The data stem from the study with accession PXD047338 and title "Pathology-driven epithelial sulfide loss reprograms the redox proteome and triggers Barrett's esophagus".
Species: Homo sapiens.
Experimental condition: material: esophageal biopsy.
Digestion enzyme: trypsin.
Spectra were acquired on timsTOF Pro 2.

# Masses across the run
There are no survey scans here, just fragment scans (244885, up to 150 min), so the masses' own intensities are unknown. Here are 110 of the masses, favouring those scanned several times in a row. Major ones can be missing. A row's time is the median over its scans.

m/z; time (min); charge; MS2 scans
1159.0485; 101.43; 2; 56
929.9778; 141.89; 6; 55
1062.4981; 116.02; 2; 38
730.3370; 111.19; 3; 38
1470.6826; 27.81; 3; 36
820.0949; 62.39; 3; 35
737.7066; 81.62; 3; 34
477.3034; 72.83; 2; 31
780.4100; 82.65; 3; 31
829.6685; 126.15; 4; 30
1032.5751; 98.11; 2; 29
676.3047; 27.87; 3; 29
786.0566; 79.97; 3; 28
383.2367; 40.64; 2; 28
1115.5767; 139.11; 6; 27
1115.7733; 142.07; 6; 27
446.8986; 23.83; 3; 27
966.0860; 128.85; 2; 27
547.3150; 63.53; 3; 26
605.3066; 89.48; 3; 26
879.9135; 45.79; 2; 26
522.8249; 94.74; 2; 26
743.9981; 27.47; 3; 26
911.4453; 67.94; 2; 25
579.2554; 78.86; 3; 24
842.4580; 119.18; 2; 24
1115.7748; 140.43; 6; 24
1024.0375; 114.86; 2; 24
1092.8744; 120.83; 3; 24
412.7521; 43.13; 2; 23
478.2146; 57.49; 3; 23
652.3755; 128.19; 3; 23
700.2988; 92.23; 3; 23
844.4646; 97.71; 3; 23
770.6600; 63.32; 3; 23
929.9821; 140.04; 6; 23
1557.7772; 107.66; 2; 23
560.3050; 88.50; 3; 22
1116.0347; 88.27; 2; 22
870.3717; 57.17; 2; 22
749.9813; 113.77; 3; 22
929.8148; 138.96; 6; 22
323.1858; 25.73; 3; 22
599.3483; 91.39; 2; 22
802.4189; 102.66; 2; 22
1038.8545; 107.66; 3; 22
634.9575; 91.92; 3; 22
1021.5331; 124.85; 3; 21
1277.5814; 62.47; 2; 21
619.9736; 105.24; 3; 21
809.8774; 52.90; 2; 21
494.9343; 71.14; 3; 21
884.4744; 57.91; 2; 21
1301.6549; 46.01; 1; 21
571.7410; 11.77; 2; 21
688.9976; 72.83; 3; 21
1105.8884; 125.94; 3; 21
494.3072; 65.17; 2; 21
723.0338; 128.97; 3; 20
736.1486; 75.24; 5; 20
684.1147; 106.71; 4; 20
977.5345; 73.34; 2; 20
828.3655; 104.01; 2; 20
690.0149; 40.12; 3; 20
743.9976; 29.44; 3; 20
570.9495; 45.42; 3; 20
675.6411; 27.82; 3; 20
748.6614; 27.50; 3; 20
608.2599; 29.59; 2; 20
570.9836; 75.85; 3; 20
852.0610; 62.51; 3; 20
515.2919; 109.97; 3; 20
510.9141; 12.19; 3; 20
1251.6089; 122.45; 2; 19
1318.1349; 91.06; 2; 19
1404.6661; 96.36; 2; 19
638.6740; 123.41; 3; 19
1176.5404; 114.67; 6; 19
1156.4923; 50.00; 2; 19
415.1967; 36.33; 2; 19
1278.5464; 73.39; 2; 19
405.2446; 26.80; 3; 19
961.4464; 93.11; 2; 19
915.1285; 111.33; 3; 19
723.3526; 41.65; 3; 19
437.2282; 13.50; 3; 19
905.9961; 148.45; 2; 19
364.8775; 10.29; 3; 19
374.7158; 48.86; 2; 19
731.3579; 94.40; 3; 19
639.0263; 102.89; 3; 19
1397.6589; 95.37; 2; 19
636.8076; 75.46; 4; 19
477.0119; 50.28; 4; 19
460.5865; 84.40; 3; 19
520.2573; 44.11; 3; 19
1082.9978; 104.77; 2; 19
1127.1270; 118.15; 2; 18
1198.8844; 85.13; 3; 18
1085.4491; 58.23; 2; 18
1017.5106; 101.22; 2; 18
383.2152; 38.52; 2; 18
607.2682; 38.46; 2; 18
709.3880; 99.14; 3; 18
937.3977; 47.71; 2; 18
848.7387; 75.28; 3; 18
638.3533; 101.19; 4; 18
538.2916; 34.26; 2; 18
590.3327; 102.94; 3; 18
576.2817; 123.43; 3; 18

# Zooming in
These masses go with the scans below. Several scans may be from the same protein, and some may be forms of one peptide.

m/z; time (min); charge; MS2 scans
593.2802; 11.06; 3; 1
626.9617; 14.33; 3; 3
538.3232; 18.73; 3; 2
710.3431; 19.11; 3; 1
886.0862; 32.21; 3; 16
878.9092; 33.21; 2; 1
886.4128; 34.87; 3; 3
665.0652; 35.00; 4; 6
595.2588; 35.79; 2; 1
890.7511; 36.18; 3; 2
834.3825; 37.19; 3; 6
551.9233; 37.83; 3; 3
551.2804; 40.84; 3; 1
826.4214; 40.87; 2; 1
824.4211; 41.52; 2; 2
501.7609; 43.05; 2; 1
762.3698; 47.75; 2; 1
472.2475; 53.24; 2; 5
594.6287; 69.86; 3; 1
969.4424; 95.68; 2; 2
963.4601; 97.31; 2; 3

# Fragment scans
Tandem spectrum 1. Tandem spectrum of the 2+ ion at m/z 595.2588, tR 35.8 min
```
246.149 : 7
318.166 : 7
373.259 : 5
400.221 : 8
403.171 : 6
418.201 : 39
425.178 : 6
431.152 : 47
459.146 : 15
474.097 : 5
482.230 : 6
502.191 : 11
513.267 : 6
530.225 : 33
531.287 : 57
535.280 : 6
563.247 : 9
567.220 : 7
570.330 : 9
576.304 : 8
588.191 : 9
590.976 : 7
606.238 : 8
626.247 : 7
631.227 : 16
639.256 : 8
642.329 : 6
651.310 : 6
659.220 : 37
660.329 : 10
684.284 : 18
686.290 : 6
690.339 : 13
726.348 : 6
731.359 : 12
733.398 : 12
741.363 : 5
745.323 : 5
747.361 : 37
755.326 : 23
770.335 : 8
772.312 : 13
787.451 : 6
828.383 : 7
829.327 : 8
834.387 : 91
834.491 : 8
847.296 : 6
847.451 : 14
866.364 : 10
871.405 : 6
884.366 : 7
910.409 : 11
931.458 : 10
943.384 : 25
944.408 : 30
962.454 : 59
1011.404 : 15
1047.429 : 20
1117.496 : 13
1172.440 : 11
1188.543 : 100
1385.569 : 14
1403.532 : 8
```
Annotation: 418.20: y4+ | 531.29: y5+ | 660.33: y6+ | 731.36: y7+ | 884.37: y8+ | 1047.43: y9+ | 459.15: b4+ | 659.22: b6+ | 772.31: b7+ | 829.33: b8+ | 642.33: y6-H2O+ | 866.36: y8-H2O+ | 431.15: a4+ | 631.23: a6+
Match: AAYEAELGDAR with an aluminium ion in place of three protons (+23.958 Da) (unlocalised) (prob. 90%)

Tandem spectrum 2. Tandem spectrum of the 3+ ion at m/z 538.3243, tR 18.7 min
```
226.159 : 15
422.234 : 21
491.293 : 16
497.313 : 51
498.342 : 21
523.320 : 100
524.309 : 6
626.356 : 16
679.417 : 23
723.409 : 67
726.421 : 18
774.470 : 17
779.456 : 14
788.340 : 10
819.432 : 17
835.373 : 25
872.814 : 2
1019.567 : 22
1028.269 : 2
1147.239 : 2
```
Annotation: 626.36: y5+ | 723.41: y6+ | 523.32: y9++ | 497.31: b5+
Match: LSAKPAPPKPEPKPR (prob. 80%)

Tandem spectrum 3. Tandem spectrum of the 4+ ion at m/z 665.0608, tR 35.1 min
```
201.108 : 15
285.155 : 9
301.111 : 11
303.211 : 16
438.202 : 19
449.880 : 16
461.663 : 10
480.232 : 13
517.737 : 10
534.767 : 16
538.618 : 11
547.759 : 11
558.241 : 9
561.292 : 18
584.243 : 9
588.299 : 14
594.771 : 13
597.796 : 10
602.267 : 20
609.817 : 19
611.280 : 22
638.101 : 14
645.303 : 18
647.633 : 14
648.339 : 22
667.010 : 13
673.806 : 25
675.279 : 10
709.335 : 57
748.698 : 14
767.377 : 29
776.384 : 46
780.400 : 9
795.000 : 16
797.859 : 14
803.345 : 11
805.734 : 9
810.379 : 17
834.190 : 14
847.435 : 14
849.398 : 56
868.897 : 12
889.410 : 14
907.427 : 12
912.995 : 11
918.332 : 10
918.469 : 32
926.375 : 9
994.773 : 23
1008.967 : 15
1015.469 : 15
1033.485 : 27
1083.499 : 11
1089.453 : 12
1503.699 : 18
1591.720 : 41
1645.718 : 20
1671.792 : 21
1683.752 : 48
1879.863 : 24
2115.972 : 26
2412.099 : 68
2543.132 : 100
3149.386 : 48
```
Annotation: 303.21: y2+ | 561.29: y4+ | 648.34: y5+ | 776.38: y6+ | 847.44: y7+ | 918.47: y8+ | 1033.49: y9+ | 673.81: y12++ | 709.34: y13++ | 1591.72: y15+ | 889.41: y17++ | 748.70: y21+++ | 810.38: y23+++ | 1015.47: y9-H2O+ | 2412.10: y23-NH3+ | 301.11: DQG internal
Match: LDQGN[+0.9840]LHTSVSSAQGQDAAQSEEKR (prob. 60%); LDQGNLHTSVSSAQGQDAAQSEEKR picked at isotope +1 (prob. 15%); LDQ[+0.9840]GNLHTSVSSAQGQDAAQSEEKR (prob. 15%)

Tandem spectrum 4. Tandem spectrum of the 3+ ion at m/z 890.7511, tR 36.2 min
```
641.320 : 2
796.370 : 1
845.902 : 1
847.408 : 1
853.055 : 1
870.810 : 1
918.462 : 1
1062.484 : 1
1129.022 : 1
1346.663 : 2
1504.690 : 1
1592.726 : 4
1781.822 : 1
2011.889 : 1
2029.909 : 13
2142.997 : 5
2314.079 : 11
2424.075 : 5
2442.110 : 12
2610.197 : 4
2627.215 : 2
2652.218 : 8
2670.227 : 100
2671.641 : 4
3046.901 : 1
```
Annotation: no ion series assigned
Match: unidentified

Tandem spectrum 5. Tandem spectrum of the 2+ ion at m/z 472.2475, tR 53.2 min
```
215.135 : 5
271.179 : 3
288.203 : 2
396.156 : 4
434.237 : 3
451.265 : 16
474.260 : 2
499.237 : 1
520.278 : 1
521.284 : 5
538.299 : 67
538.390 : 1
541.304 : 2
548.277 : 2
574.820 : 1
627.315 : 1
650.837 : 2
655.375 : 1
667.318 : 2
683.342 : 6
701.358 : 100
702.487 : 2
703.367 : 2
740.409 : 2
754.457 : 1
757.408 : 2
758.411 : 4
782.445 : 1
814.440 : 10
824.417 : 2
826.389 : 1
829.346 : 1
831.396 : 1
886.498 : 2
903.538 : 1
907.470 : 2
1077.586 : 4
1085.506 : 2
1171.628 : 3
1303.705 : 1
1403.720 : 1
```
Annotation: 288.20: y2+ | 451.27: y3+ | 538.30: y4+ | 701.36: y5+ | 814.44: y6+ | 271.18: y2-NH3+ | 434.24: y3-NH3+ | 520.28: y4-H2O+ | 683.34: y5-H2O+ | 215.14: a2+
Match: ELYSYLR (prob. 99%)

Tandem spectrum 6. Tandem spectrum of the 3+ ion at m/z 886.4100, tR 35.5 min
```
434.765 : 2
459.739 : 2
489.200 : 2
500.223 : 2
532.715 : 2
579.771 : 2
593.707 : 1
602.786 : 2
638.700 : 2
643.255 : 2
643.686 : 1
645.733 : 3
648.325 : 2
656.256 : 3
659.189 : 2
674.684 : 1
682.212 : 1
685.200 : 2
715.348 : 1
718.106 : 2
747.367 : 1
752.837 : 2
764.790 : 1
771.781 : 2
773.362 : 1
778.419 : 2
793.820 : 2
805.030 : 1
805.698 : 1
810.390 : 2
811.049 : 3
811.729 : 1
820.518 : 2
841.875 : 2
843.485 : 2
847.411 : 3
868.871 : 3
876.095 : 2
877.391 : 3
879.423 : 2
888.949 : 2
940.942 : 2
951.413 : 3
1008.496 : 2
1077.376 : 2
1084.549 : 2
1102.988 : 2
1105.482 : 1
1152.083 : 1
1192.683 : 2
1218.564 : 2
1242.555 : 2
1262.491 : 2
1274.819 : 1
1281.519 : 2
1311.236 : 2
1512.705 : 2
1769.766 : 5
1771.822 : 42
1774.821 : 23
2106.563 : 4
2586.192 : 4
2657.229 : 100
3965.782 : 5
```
Annotation: 648.33: y5+ | 847.41: y7+ | 459.74: y8++ | 1218.56: y11+ | 752.84: y14++ | 879.42: b8+ | 940.94: b19++
Match: LDQGNLHTSVSSAQGQDAAQSEEKR picked at isotope +1 (prob. 45%); LDQGNLHTSVSSAQ[+0.9840]GQDAAQSEEKR (prob. 5%); LDQGN[+0.9840]LHTSVSSAQGQDAAQSEEKR (prob. 5%)

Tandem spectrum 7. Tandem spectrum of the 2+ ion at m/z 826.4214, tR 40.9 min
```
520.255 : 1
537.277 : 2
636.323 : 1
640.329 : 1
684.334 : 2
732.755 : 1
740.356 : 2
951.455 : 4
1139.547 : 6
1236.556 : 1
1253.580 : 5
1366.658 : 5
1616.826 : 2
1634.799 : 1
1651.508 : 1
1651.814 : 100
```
Annotation: 537.28: y4+ | 951.46: y8+ | 1139.55: y10+ | 1253.58: y11+ | 1366.66: y12+ | 520.26: y4-NH3+ | 1236.56: y11-NH3+
Match: TALINSTGEEVAM[+31.9898]RK (prob. 35%)

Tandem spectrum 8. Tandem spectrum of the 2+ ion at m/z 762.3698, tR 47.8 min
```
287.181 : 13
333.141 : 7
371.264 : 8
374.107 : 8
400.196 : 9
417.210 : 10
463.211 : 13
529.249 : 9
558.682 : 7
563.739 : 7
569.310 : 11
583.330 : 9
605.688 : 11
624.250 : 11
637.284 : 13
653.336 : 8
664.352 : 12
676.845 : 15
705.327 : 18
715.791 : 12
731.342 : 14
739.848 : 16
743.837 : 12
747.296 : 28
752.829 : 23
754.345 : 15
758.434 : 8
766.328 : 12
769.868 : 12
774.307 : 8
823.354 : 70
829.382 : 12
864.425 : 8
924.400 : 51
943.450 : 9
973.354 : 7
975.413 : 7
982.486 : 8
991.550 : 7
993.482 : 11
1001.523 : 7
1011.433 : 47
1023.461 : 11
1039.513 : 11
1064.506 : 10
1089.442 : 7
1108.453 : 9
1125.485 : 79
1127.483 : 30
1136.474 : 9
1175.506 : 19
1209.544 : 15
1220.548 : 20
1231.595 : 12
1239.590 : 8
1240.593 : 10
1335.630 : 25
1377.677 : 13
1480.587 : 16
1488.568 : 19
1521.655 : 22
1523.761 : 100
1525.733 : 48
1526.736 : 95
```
Annotation: 766.33: y6+ | 823.35: y7+ | 924.40: y8+ | 1011.43: y9+ | 1108.45: y10-NH3+ | 1220.55: y11-H2O+
Match: TALINSTGEEVAM[+31.9898]R (prob. 35%)

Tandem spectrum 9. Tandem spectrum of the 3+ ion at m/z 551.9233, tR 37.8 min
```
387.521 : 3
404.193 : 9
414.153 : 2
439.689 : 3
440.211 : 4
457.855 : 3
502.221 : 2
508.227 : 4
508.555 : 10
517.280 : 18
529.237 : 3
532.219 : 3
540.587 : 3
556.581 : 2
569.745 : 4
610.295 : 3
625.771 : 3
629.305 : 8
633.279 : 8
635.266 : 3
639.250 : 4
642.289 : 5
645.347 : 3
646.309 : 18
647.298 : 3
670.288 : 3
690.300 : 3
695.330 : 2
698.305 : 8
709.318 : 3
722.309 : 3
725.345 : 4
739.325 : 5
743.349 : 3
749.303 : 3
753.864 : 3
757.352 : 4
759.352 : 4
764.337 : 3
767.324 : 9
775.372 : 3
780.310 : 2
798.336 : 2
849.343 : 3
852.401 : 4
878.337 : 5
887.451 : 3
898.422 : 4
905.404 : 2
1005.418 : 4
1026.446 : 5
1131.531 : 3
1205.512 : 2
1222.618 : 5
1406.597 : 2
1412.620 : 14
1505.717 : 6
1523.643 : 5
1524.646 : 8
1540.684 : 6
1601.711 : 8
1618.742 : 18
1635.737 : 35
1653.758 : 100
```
Annotation: 404.19: y3+ | 517.28: y4+ | 646.31: y5+ | 887.45: y7+ | 1026.45: y8+ | 642.29: y10++ | 1412.62: y11+ | 1540.68: y12+ | 767.32: b6+ | 757.35: y6-NH3+ | 633.28: y10-H2O++ | 698.31: y11-NH3++ | 1523.64: y12-NH3+ | 749.30: b6-H2O+ | 739.33: a6+ | 1653.76: p+ | 1524.65: y12-NH3+ isotope
Match: LQEKEDLQELNDR with an aluminium ion in place of three protons (+23.958 Da); the site is not settled (prob. 90%)

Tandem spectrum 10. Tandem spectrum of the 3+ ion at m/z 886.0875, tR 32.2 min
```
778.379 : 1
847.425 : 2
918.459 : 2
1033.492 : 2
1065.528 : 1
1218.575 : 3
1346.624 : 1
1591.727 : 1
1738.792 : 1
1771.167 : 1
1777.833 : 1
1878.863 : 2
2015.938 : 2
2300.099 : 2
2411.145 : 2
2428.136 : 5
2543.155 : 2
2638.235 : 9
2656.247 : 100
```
Annotation: 847.43: y7+ | 918.46: y8+ | 1033.49: y9+ | 1218.58: y11+ | 1346.62: y12+ | 1591.73: y15+ | 1777.83: y17+ | 1878.86: y18+ | 2015.94: y19+ | 2300.10: y22+ | 2428.14: y23+ | 2543.16: y24+ | 778.38: b7+ | 1065.53: b10+ | 1738.79: b17+ | 2411.15: y23-NH3+ | 2656.25: p+
Match: LDQGNLHTSVSSAQGQDAAQSEEKR (prob. 99%)

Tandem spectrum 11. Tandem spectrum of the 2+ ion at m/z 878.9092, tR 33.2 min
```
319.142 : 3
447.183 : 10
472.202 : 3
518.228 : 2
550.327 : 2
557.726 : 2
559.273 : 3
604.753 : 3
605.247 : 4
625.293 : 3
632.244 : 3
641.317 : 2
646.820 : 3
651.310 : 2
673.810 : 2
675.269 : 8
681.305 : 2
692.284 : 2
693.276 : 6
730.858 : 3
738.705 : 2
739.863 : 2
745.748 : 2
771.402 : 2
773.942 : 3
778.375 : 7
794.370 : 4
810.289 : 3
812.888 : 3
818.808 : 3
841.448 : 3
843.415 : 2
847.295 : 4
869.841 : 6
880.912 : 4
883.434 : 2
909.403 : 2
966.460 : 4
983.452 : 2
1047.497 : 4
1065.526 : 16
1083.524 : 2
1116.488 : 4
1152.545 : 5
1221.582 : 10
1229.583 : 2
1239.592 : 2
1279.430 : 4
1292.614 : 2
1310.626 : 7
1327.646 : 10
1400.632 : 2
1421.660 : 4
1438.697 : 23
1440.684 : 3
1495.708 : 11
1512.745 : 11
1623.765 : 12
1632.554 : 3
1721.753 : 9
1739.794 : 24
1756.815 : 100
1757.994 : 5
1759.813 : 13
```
Against scan 10, the neutral mass is about 899.44 Da lighter. Shared peaks include that scan's b7+ and b10+. Moved by the same mass: scan 10's y12+ to 447.18 (y4+ here), y15+ to 692.28 (y7+ here), y19+ to 1116.49 (y11+ here), y22+ to 1400.63 (y14+ here).
Annotation: 447.18: y4+ | 518.23: y5+ | 605.25: y6+ | 692.28: y7+ | 1116.49: y11+ | 1229.58: y12+ | 1400.63: y14+ | 641.32: b6+ | 778.38: b7+ | 966.46: b9+ | 1065.53: b10+ | 1152.55: b11+ | 1239.59: b12+ | 1310.63: b13+ | 1438.70: b14+ | 1495.71: b15+ | 1623.77: b16+ | 675.27: y7-NH3+ | 1221.58: b12-H2O+ | 1292.61: b13-H2O+ | 646.82: b13-H2O++ | 1421.66: b14-NH3+
Match: LDQGNLHTSVSSAQGQD (prob. 99%)

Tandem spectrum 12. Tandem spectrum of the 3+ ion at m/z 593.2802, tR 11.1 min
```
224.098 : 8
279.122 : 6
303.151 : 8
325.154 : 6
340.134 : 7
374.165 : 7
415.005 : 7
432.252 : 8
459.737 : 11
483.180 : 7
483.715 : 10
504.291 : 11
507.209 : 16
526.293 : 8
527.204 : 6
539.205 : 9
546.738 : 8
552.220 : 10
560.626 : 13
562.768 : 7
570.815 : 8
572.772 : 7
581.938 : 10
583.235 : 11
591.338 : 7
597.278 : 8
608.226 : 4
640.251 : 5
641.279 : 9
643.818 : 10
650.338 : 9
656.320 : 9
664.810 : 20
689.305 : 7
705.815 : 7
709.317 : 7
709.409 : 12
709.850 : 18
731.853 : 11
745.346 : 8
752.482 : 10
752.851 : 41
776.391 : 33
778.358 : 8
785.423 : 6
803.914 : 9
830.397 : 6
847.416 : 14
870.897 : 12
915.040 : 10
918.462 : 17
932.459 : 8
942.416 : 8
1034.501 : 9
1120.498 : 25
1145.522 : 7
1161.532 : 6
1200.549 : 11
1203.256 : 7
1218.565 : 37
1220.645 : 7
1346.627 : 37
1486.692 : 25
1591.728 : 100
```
Relative to scan 10, the neutral mass is about 878.42 Da lighter. The peaks in common include that scan's y7+, y8+, y11+, y12+ and y15+.
Annotation: 432.25: y3+ | 776.39: y6+ | 847.42: y7+ | 918.46: y8+ | 459.74: y8++ | 1161.53: y10+ | 1218.57: y11+ | 1346.63: y12+ | 752.85: y14++ | 1591.73: y15+ | 745.35: b8+ | 830.40: y7-NH3+ | 572.77: y10-NH3++ | 1200.55: y11-H2O+ | 664.81: y12-H2O++ | 1486.69: y14-H2O+ | 374.17: SSAQ internal
Match: SVSSAQGQDAAQSEEKR (prob. 99%)

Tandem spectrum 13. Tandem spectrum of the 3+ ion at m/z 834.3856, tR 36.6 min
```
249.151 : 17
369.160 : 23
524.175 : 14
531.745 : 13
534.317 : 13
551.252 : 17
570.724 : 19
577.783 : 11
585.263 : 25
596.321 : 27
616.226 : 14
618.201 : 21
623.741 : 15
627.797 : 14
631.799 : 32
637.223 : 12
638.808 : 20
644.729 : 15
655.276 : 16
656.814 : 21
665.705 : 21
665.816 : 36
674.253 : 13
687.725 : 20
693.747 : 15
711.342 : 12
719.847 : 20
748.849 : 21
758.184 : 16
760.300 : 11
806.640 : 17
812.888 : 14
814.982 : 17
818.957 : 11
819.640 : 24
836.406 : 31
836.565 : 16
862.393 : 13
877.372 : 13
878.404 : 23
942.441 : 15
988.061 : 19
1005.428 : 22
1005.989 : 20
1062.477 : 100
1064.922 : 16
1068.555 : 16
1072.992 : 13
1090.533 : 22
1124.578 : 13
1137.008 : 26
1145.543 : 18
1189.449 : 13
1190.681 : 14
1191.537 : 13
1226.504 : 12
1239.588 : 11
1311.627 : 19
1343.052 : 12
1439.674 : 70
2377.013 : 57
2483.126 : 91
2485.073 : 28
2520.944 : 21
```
Annotation: 1062.48: y10+ | 531.75: y10++ | 1072.99: y21++ | 1137.01: y22++ | 1311.63: b13+ | 1439.67: b14+ | 748.85: b15++ | 812.89: b16++ | 862.39: b8-H2O+ | 711.34: b14-H2O++
Match: LDQGN[+0.9840]LHTSVSSAQGQDAAQSEEK (prob. 20%); LDQGNLHTSVSSAQ[+0.9840]GQDAAQSEEK (prob. 5%)

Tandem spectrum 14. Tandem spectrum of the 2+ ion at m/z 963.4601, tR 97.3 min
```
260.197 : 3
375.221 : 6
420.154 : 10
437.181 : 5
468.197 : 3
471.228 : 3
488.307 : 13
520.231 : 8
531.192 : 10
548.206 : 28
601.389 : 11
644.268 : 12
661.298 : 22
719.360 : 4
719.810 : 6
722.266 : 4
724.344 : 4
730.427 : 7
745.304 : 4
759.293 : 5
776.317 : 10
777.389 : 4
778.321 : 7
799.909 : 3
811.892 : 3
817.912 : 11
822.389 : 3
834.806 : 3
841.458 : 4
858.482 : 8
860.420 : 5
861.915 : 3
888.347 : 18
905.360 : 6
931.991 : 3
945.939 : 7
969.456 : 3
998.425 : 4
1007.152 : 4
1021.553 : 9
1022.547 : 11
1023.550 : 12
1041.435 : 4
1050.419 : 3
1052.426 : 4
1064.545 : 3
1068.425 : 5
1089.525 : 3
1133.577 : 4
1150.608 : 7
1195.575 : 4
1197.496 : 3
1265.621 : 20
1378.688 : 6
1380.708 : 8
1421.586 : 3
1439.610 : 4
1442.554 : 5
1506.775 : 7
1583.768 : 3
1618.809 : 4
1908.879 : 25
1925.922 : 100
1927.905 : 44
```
Annotation: 260.20: y2+ | 375.22: y3+ | 488.31: y4+ | 601.39: y5+ | 730.43: y6+ | 858.48: y7+ | 1021.55: y8+ | 1150.61: y9+ | 1265.62: y10+ | 1378.69: y11+ | 1506.78: y12+ | 817.91: y13++ | 420.15: b3+ | 548.21: b4+ | 661.30: b5+ | 776.32: b6+ | 905.36: b7+ | 1068.43: b8+ | 841.46: y7-NH3+ | 1133.58: y9-NH3+ | 531.19: b4-NH3+ | 644.27: b5-NH3+ | 759.29: b6-NH3+ | 888.35: b7-NH3+ | 1050.42: b8-H2O+ | 1421.59: b11-NH3+
Match: M[+31.9898]QQQLDEYQELLDIK (prob. 85%)

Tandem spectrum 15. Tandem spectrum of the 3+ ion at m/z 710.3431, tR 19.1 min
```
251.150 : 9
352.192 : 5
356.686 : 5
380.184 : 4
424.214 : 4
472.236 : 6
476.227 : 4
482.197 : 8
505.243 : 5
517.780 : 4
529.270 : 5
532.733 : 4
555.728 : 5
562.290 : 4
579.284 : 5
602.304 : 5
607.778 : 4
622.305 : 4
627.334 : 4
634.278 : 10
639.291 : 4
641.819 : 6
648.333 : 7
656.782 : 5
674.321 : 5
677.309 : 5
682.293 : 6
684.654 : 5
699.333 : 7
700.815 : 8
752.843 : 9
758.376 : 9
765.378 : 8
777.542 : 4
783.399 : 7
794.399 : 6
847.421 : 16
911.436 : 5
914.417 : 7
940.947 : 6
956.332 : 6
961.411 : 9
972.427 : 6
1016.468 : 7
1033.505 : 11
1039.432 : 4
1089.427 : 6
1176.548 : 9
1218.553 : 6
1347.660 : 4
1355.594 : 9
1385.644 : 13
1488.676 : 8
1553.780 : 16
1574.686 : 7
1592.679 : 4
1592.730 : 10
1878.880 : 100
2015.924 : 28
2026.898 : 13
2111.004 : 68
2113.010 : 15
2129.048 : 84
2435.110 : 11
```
Relative to scan 12, this peptide measures about 351.19 Da heavier. Shared peaks include scan 12's y7+, y11+ and y14++.
Annotation: 648.33: y5+ | 847.42: y7+ | 424.21: y7++ | 1033.51: y9+ | 1218.55: y11+ | 752.84: y14++ | 1878.88: y18+ | 2015.92: y19+ | 251.15: b2+ | 352.19: b3+ | 356.69: b7++ | 783.40: b8+ | 758.38: y6-H2O+ | 380.18: y6-NH3++ | 1016.47: y9-NH3+ | 700.82: y13-NH3++ | 1574.69: y15-NH3+ | 765.38: b8-H2O+ | 476.23: b10-NH3++
Match: LHTSVSSAQGQDAAQSEEKR (prob. 99%)

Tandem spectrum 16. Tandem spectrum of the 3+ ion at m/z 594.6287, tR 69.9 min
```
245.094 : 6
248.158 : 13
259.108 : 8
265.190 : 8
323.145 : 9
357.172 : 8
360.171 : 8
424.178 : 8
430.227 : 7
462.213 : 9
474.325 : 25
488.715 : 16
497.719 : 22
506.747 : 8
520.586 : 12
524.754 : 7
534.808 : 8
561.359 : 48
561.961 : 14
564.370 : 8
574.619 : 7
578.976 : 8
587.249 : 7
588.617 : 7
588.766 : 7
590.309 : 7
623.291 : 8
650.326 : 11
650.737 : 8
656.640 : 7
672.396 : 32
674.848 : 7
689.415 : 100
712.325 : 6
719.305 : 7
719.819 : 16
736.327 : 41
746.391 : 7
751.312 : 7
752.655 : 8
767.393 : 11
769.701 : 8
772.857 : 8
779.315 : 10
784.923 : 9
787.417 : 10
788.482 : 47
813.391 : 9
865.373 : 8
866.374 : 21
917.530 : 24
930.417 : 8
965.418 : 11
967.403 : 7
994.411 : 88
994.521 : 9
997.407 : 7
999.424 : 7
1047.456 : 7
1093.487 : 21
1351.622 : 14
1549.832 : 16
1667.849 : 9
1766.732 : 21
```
Annotation: 248.16: y2+ | 474.33: y4+ | 561.36: y5+ | 689.42: y6+ | 788.48: y7+ | 917.53: y8+ | 736.33: b6+ | 865.37: b7+ | 994.41: b8+ | 497.72: b8++ | 1093.49: b9+ | 672.40: y6-NH3+ | 719.31: b6-NH3+ | 424.18: b7-H2O++ | 930.42: b8-CH4SO+ | 357.17: EVQ internal
Match: KPTFM[+15.9949]DEEVQSILTK (prob. 90%)

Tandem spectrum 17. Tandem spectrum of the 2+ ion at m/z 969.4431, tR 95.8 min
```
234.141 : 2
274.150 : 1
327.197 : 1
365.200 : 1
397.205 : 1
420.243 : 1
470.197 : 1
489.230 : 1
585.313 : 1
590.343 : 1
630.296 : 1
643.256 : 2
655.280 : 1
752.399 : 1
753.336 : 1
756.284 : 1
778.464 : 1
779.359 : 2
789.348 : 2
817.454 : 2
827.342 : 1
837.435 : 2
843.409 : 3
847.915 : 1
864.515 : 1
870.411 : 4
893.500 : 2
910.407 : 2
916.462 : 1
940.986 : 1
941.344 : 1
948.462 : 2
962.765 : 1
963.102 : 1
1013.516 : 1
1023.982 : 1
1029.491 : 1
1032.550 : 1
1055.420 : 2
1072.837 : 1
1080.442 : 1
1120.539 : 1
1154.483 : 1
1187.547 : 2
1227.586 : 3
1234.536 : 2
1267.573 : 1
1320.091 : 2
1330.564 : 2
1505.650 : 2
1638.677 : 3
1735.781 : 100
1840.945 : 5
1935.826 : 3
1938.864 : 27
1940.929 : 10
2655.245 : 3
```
Annotation: no ion series assigned
Match: not identified

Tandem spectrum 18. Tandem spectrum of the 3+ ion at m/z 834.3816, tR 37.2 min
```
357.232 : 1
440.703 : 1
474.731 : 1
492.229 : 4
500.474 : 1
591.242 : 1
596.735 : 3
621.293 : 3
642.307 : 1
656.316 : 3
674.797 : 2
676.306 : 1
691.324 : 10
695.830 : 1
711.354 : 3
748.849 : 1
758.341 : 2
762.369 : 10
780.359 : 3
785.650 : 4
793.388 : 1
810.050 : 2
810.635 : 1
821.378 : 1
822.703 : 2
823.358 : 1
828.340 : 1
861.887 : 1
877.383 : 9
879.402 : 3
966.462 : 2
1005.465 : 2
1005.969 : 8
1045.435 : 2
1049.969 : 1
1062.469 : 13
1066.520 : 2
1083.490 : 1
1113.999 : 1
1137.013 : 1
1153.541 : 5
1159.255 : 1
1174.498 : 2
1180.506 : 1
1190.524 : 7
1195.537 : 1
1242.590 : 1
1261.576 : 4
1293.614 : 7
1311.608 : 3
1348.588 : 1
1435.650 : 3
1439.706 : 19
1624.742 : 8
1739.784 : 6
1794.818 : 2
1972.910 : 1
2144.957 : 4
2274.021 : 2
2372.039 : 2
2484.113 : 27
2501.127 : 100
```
Annotation: 492.23: y4+ | 691.32: y6+ | 762.37: y7+ | 877.38: y8+ | 1005.47: y9+ | 1062.47: y10+ | 1190.52: y11+ | 1261.58: y12+ | 1348.59: y13+ | 674.80: y13++ | 1435.65: y14+ | 861.89: y17++ | 1972.91: y19+ | 2144.96: y21+ | 1137.01: y22++ | 758.34: y22+++ | 642.31: b6+ | 440.70: b8++ | 1066.52: b10+ | 1153.54: b11+ | 1311.61: b13+ | 656.32: b13++ | 748.85: b15++ | 1624.74: b16+ | 1739.78: b17+ | 1045.44: y10-NH3+ | 1293.61: b13-H2O+ | 2501.13: p+
Match: LDQGN[+0.9840]LHTSVSSAQGQDAAQSEEK (prob. 80%); LDQ[+0.9840]GNLHTSVSSAQGQDAAQSEEK (prob. 15%)

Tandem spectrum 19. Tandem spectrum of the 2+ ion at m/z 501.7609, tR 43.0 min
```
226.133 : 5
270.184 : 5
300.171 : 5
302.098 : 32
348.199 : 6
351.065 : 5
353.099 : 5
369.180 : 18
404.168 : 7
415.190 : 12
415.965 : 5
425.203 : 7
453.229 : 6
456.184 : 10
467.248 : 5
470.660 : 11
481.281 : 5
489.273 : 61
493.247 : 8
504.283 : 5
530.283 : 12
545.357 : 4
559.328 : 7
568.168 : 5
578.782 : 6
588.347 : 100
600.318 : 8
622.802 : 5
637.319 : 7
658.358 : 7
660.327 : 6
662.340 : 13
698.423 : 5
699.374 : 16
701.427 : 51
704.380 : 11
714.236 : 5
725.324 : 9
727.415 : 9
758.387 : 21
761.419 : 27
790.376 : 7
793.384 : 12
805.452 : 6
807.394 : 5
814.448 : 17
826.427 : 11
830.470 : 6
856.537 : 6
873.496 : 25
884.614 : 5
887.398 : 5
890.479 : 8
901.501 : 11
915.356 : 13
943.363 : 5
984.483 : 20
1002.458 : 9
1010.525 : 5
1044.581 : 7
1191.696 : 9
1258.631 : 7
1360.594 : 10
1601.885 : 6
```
Annotation: 489.27: y5+ | 588.35: y6+ | 701.43: y7+ | 830.47: y8+ | 302.10: b3+ | 415.19: b4+ | 493.25: p-NH3++
Match: DGEIVGLSGR (prob. 90%)

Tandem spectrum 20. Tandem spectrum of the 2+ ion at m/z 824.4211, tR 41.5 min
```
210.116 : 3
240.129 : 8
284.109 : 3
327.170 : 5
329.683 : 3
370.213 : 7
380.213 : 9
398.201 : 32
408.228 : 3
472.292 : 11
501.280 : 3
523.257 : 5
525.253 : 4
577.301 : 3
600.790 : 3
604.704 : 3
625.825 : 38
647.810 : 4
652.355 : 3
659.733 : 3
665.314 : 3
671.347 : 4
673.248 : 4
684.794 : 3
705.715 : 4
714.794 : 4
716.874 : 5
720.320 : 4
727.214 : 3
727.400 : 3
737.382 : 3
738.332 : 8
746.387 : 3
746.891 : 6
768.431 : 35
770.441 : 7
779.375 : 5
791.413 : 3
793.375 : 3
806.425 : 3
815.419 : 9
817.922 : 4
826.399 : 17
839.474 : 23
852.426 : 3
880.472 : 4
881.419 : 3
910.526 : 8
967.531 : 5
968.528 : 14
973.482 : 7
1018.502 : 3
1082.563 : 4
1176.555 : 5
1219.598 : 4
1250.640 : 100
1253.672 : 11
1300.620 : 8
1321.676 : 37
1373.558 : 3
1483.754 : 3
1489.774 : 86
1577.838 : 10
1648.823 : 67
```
Annotation: 472.29: y4+ | 768.43: y7+ | 839.47: y8+ | 910.53: y9+ | 967.53: y10+ | 1082.56: y11+ | 577.30: y12++ | 1250.64: y13+ | 625.83: y13++ | 1321.68: y14+ | 1489.77: y16+ | 327.17: b4+ | 398.20: b5+ | 738.33: b9+ | 1176.56: b14+ | 720.32: b9-H2O+ | 815.42: p-H2O++
Match: ASPAAPADGAAPAQPSIR (prob. 99%)

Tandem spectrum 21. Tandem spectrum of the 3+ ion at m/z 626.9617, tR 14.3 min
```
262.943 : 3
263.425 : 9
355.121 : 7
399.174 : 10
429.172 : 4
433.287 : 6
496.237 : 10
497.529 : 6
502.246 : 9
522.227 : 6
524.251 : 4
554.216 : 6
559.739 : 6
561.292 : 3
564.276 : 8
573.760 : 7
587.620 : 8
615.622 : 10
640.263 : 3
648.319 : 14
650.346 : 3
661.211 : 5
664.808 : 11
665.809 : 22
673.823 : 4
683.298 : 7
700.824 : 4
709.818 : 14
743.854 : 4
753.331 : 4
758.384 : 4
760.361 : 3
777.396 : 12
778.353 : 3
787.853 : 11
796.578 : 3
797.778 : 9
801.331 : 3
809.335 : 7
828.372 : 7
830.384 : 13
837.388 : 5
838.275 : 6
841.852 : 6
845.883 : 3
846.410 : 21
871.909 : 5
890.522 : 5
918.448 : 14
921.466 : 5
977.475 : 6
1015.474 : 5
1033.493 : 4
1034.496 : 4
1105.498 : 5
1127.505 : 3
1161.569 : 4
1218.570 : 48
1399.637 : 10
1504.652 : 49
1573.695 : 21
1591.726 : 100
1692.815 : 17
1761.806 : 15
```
Against scan 12, the neutral mass is about 101.04 Da heavier. Recurring here: scan 12's y8+, y11+ and y15+. Shifted by that mass: scan 12's b8+ to 846.41 (b9+ here).
Annotation: 561.29: y4+ | 648.32: y5+ | 918.45: y8+ | 1033.49: y9+ | 1161.57: y10+ | 1218.57: y11+ | 673.82: y12++ | 1591.73: y15+ | 846.41: b9+ | 758.38: y6-H2O+ | 830.38: y7-NH3+ | 1015.47: y9-H2O+ | 664.81: y12-H2O++ | 1399.64: y13-H2O+ | 700.82: y13-NH3++ | 743.85: y14-H2O++ | 1573.70: y15-H2O+ | 787.85: y15-NH3++ | 837.39: y16-NH3++ | 828.37: b9-H2O+ | 429.17: QGQD internal | 1034.50: y9+ isotope
Match: TSVSSAQGQDAAQSEEKR (prob. 85%)

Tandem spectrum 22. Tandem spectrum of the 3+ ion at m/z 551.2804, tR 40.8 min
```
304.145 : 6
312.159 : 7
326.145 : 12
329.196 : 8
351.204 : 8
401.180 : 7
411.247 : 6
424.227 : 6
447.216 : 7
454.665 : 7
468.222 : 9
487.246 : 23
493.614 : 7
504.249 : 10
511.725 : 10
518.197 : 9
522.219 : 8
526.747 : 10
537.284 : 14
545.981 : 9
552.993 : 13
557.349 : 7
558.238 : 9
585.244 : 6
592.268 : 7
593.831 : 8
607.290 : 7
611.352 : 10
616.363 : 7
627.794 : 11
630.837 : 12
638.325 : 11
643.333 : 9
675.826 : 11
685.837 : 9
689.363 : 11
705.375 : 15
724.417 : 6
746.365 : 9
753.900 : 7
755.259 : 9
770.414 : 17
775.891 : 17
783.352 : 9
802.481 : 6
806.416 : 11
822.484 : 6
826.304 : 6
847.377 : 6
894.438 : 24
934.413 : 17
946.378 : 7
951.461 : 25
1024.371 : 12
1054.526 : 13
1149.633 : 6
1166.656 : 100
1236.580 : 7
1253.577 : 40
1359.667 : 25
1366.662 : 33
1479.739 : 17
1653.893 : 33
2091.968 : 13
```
Annotation: 537.28: y4+ | 894.44: y7+ | 951.46: y8+ | 526.75: y9++ | 1253.58: y11+ | 1366.66: y12+ | 1479.74: y13+ | 775.89: y14++ | 934.41: y8-NH3+
Match: TALINSTGEEVAM[+31.9898]RK (prob. 85%)

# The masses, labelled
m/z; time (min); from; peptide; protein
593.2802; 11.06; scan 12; SVSSAQGQDAAQSEEKR; CRNN
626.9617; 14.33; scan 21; TSVSSAQGQDAAQSEEKR; CRNN
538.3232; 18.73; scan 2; LSAKPAPPKPEPKPR (uncertain); -
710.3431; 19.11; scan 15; LHTSVSSAQGQDAAQSEEKR; CRNN
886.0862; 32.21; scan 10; LDQGNLHTSVSSAQGQDAAQSEEKR; CRNN
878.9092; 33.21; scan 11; LDQGNLHTSVSSAQGQD; CRNN
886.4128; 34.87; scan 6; LDQGNLHTSVSSAQGQDAAQSEEKR picked at isotope +1 (only a guess); CRNN, if the peptide is right
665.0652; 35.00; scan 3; LDQGN[+0.9840]LHTSVSSAQGQDAAQSEEKR (modification uncertain); CRNN
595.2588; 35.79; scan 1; AAYEAELGDAR with an aluminium ion in place of three protons (+23.958 Da); the site is not settled; LMNA
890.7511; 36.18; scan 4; unknown; -
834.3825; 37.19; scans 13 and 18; LDQGN[+0.9840]LHTSVSSAQGQDAAQSEEK (site uncertain); CRNN
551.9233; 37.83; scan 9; LQEKEDLQELNDR with an aluminium ion in place of three protons (+23.958 Da); the site is not settled; LMNA
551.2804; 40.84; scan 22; TALINSTGEEVAM[+31.9898]RK; LMNA
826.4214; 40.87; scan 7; TALINSTGEEVAM[+31.9898]RK (only a guess); LMNA, if the peptide is right
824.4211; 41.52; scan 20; ASPAAPADGAAPAQPSIR; CAMSAP3
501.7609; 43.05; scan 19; DGEIVGLSGR; TPP2
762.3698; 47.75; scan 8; TALINSTGEEVAM[+31.9898]R (only a guess); LMNA, if the peptide is right
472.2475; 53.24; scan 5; ELYSYLR; CRNN
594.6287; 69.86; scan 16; KPTFM[+15.9949]DEEVQSILTK; MRPS22
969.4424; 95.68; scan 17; unknown; -
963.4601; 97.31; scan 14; M[+31.9898]QQQLDEYQELLDIK; LMNA

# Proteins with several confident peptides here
- Scans 1, 9, 14 and 22: 4 peptides of Prelamin-A/C (LMNA, P02545). These scans cover residues 29-41, 79-89, 352-366 and 528-542 of its 664 residues. Scans 7 and 8 may belong here too.
- Scans 3, 5, 10, 11, 12, 15, 18 and 21: 7 peptides of Cornulin (CRNN, Q9UBG3). These scans cover residues 455-479 and 485-491 of its 495 residues. Scans 6 and 13 may belong here too.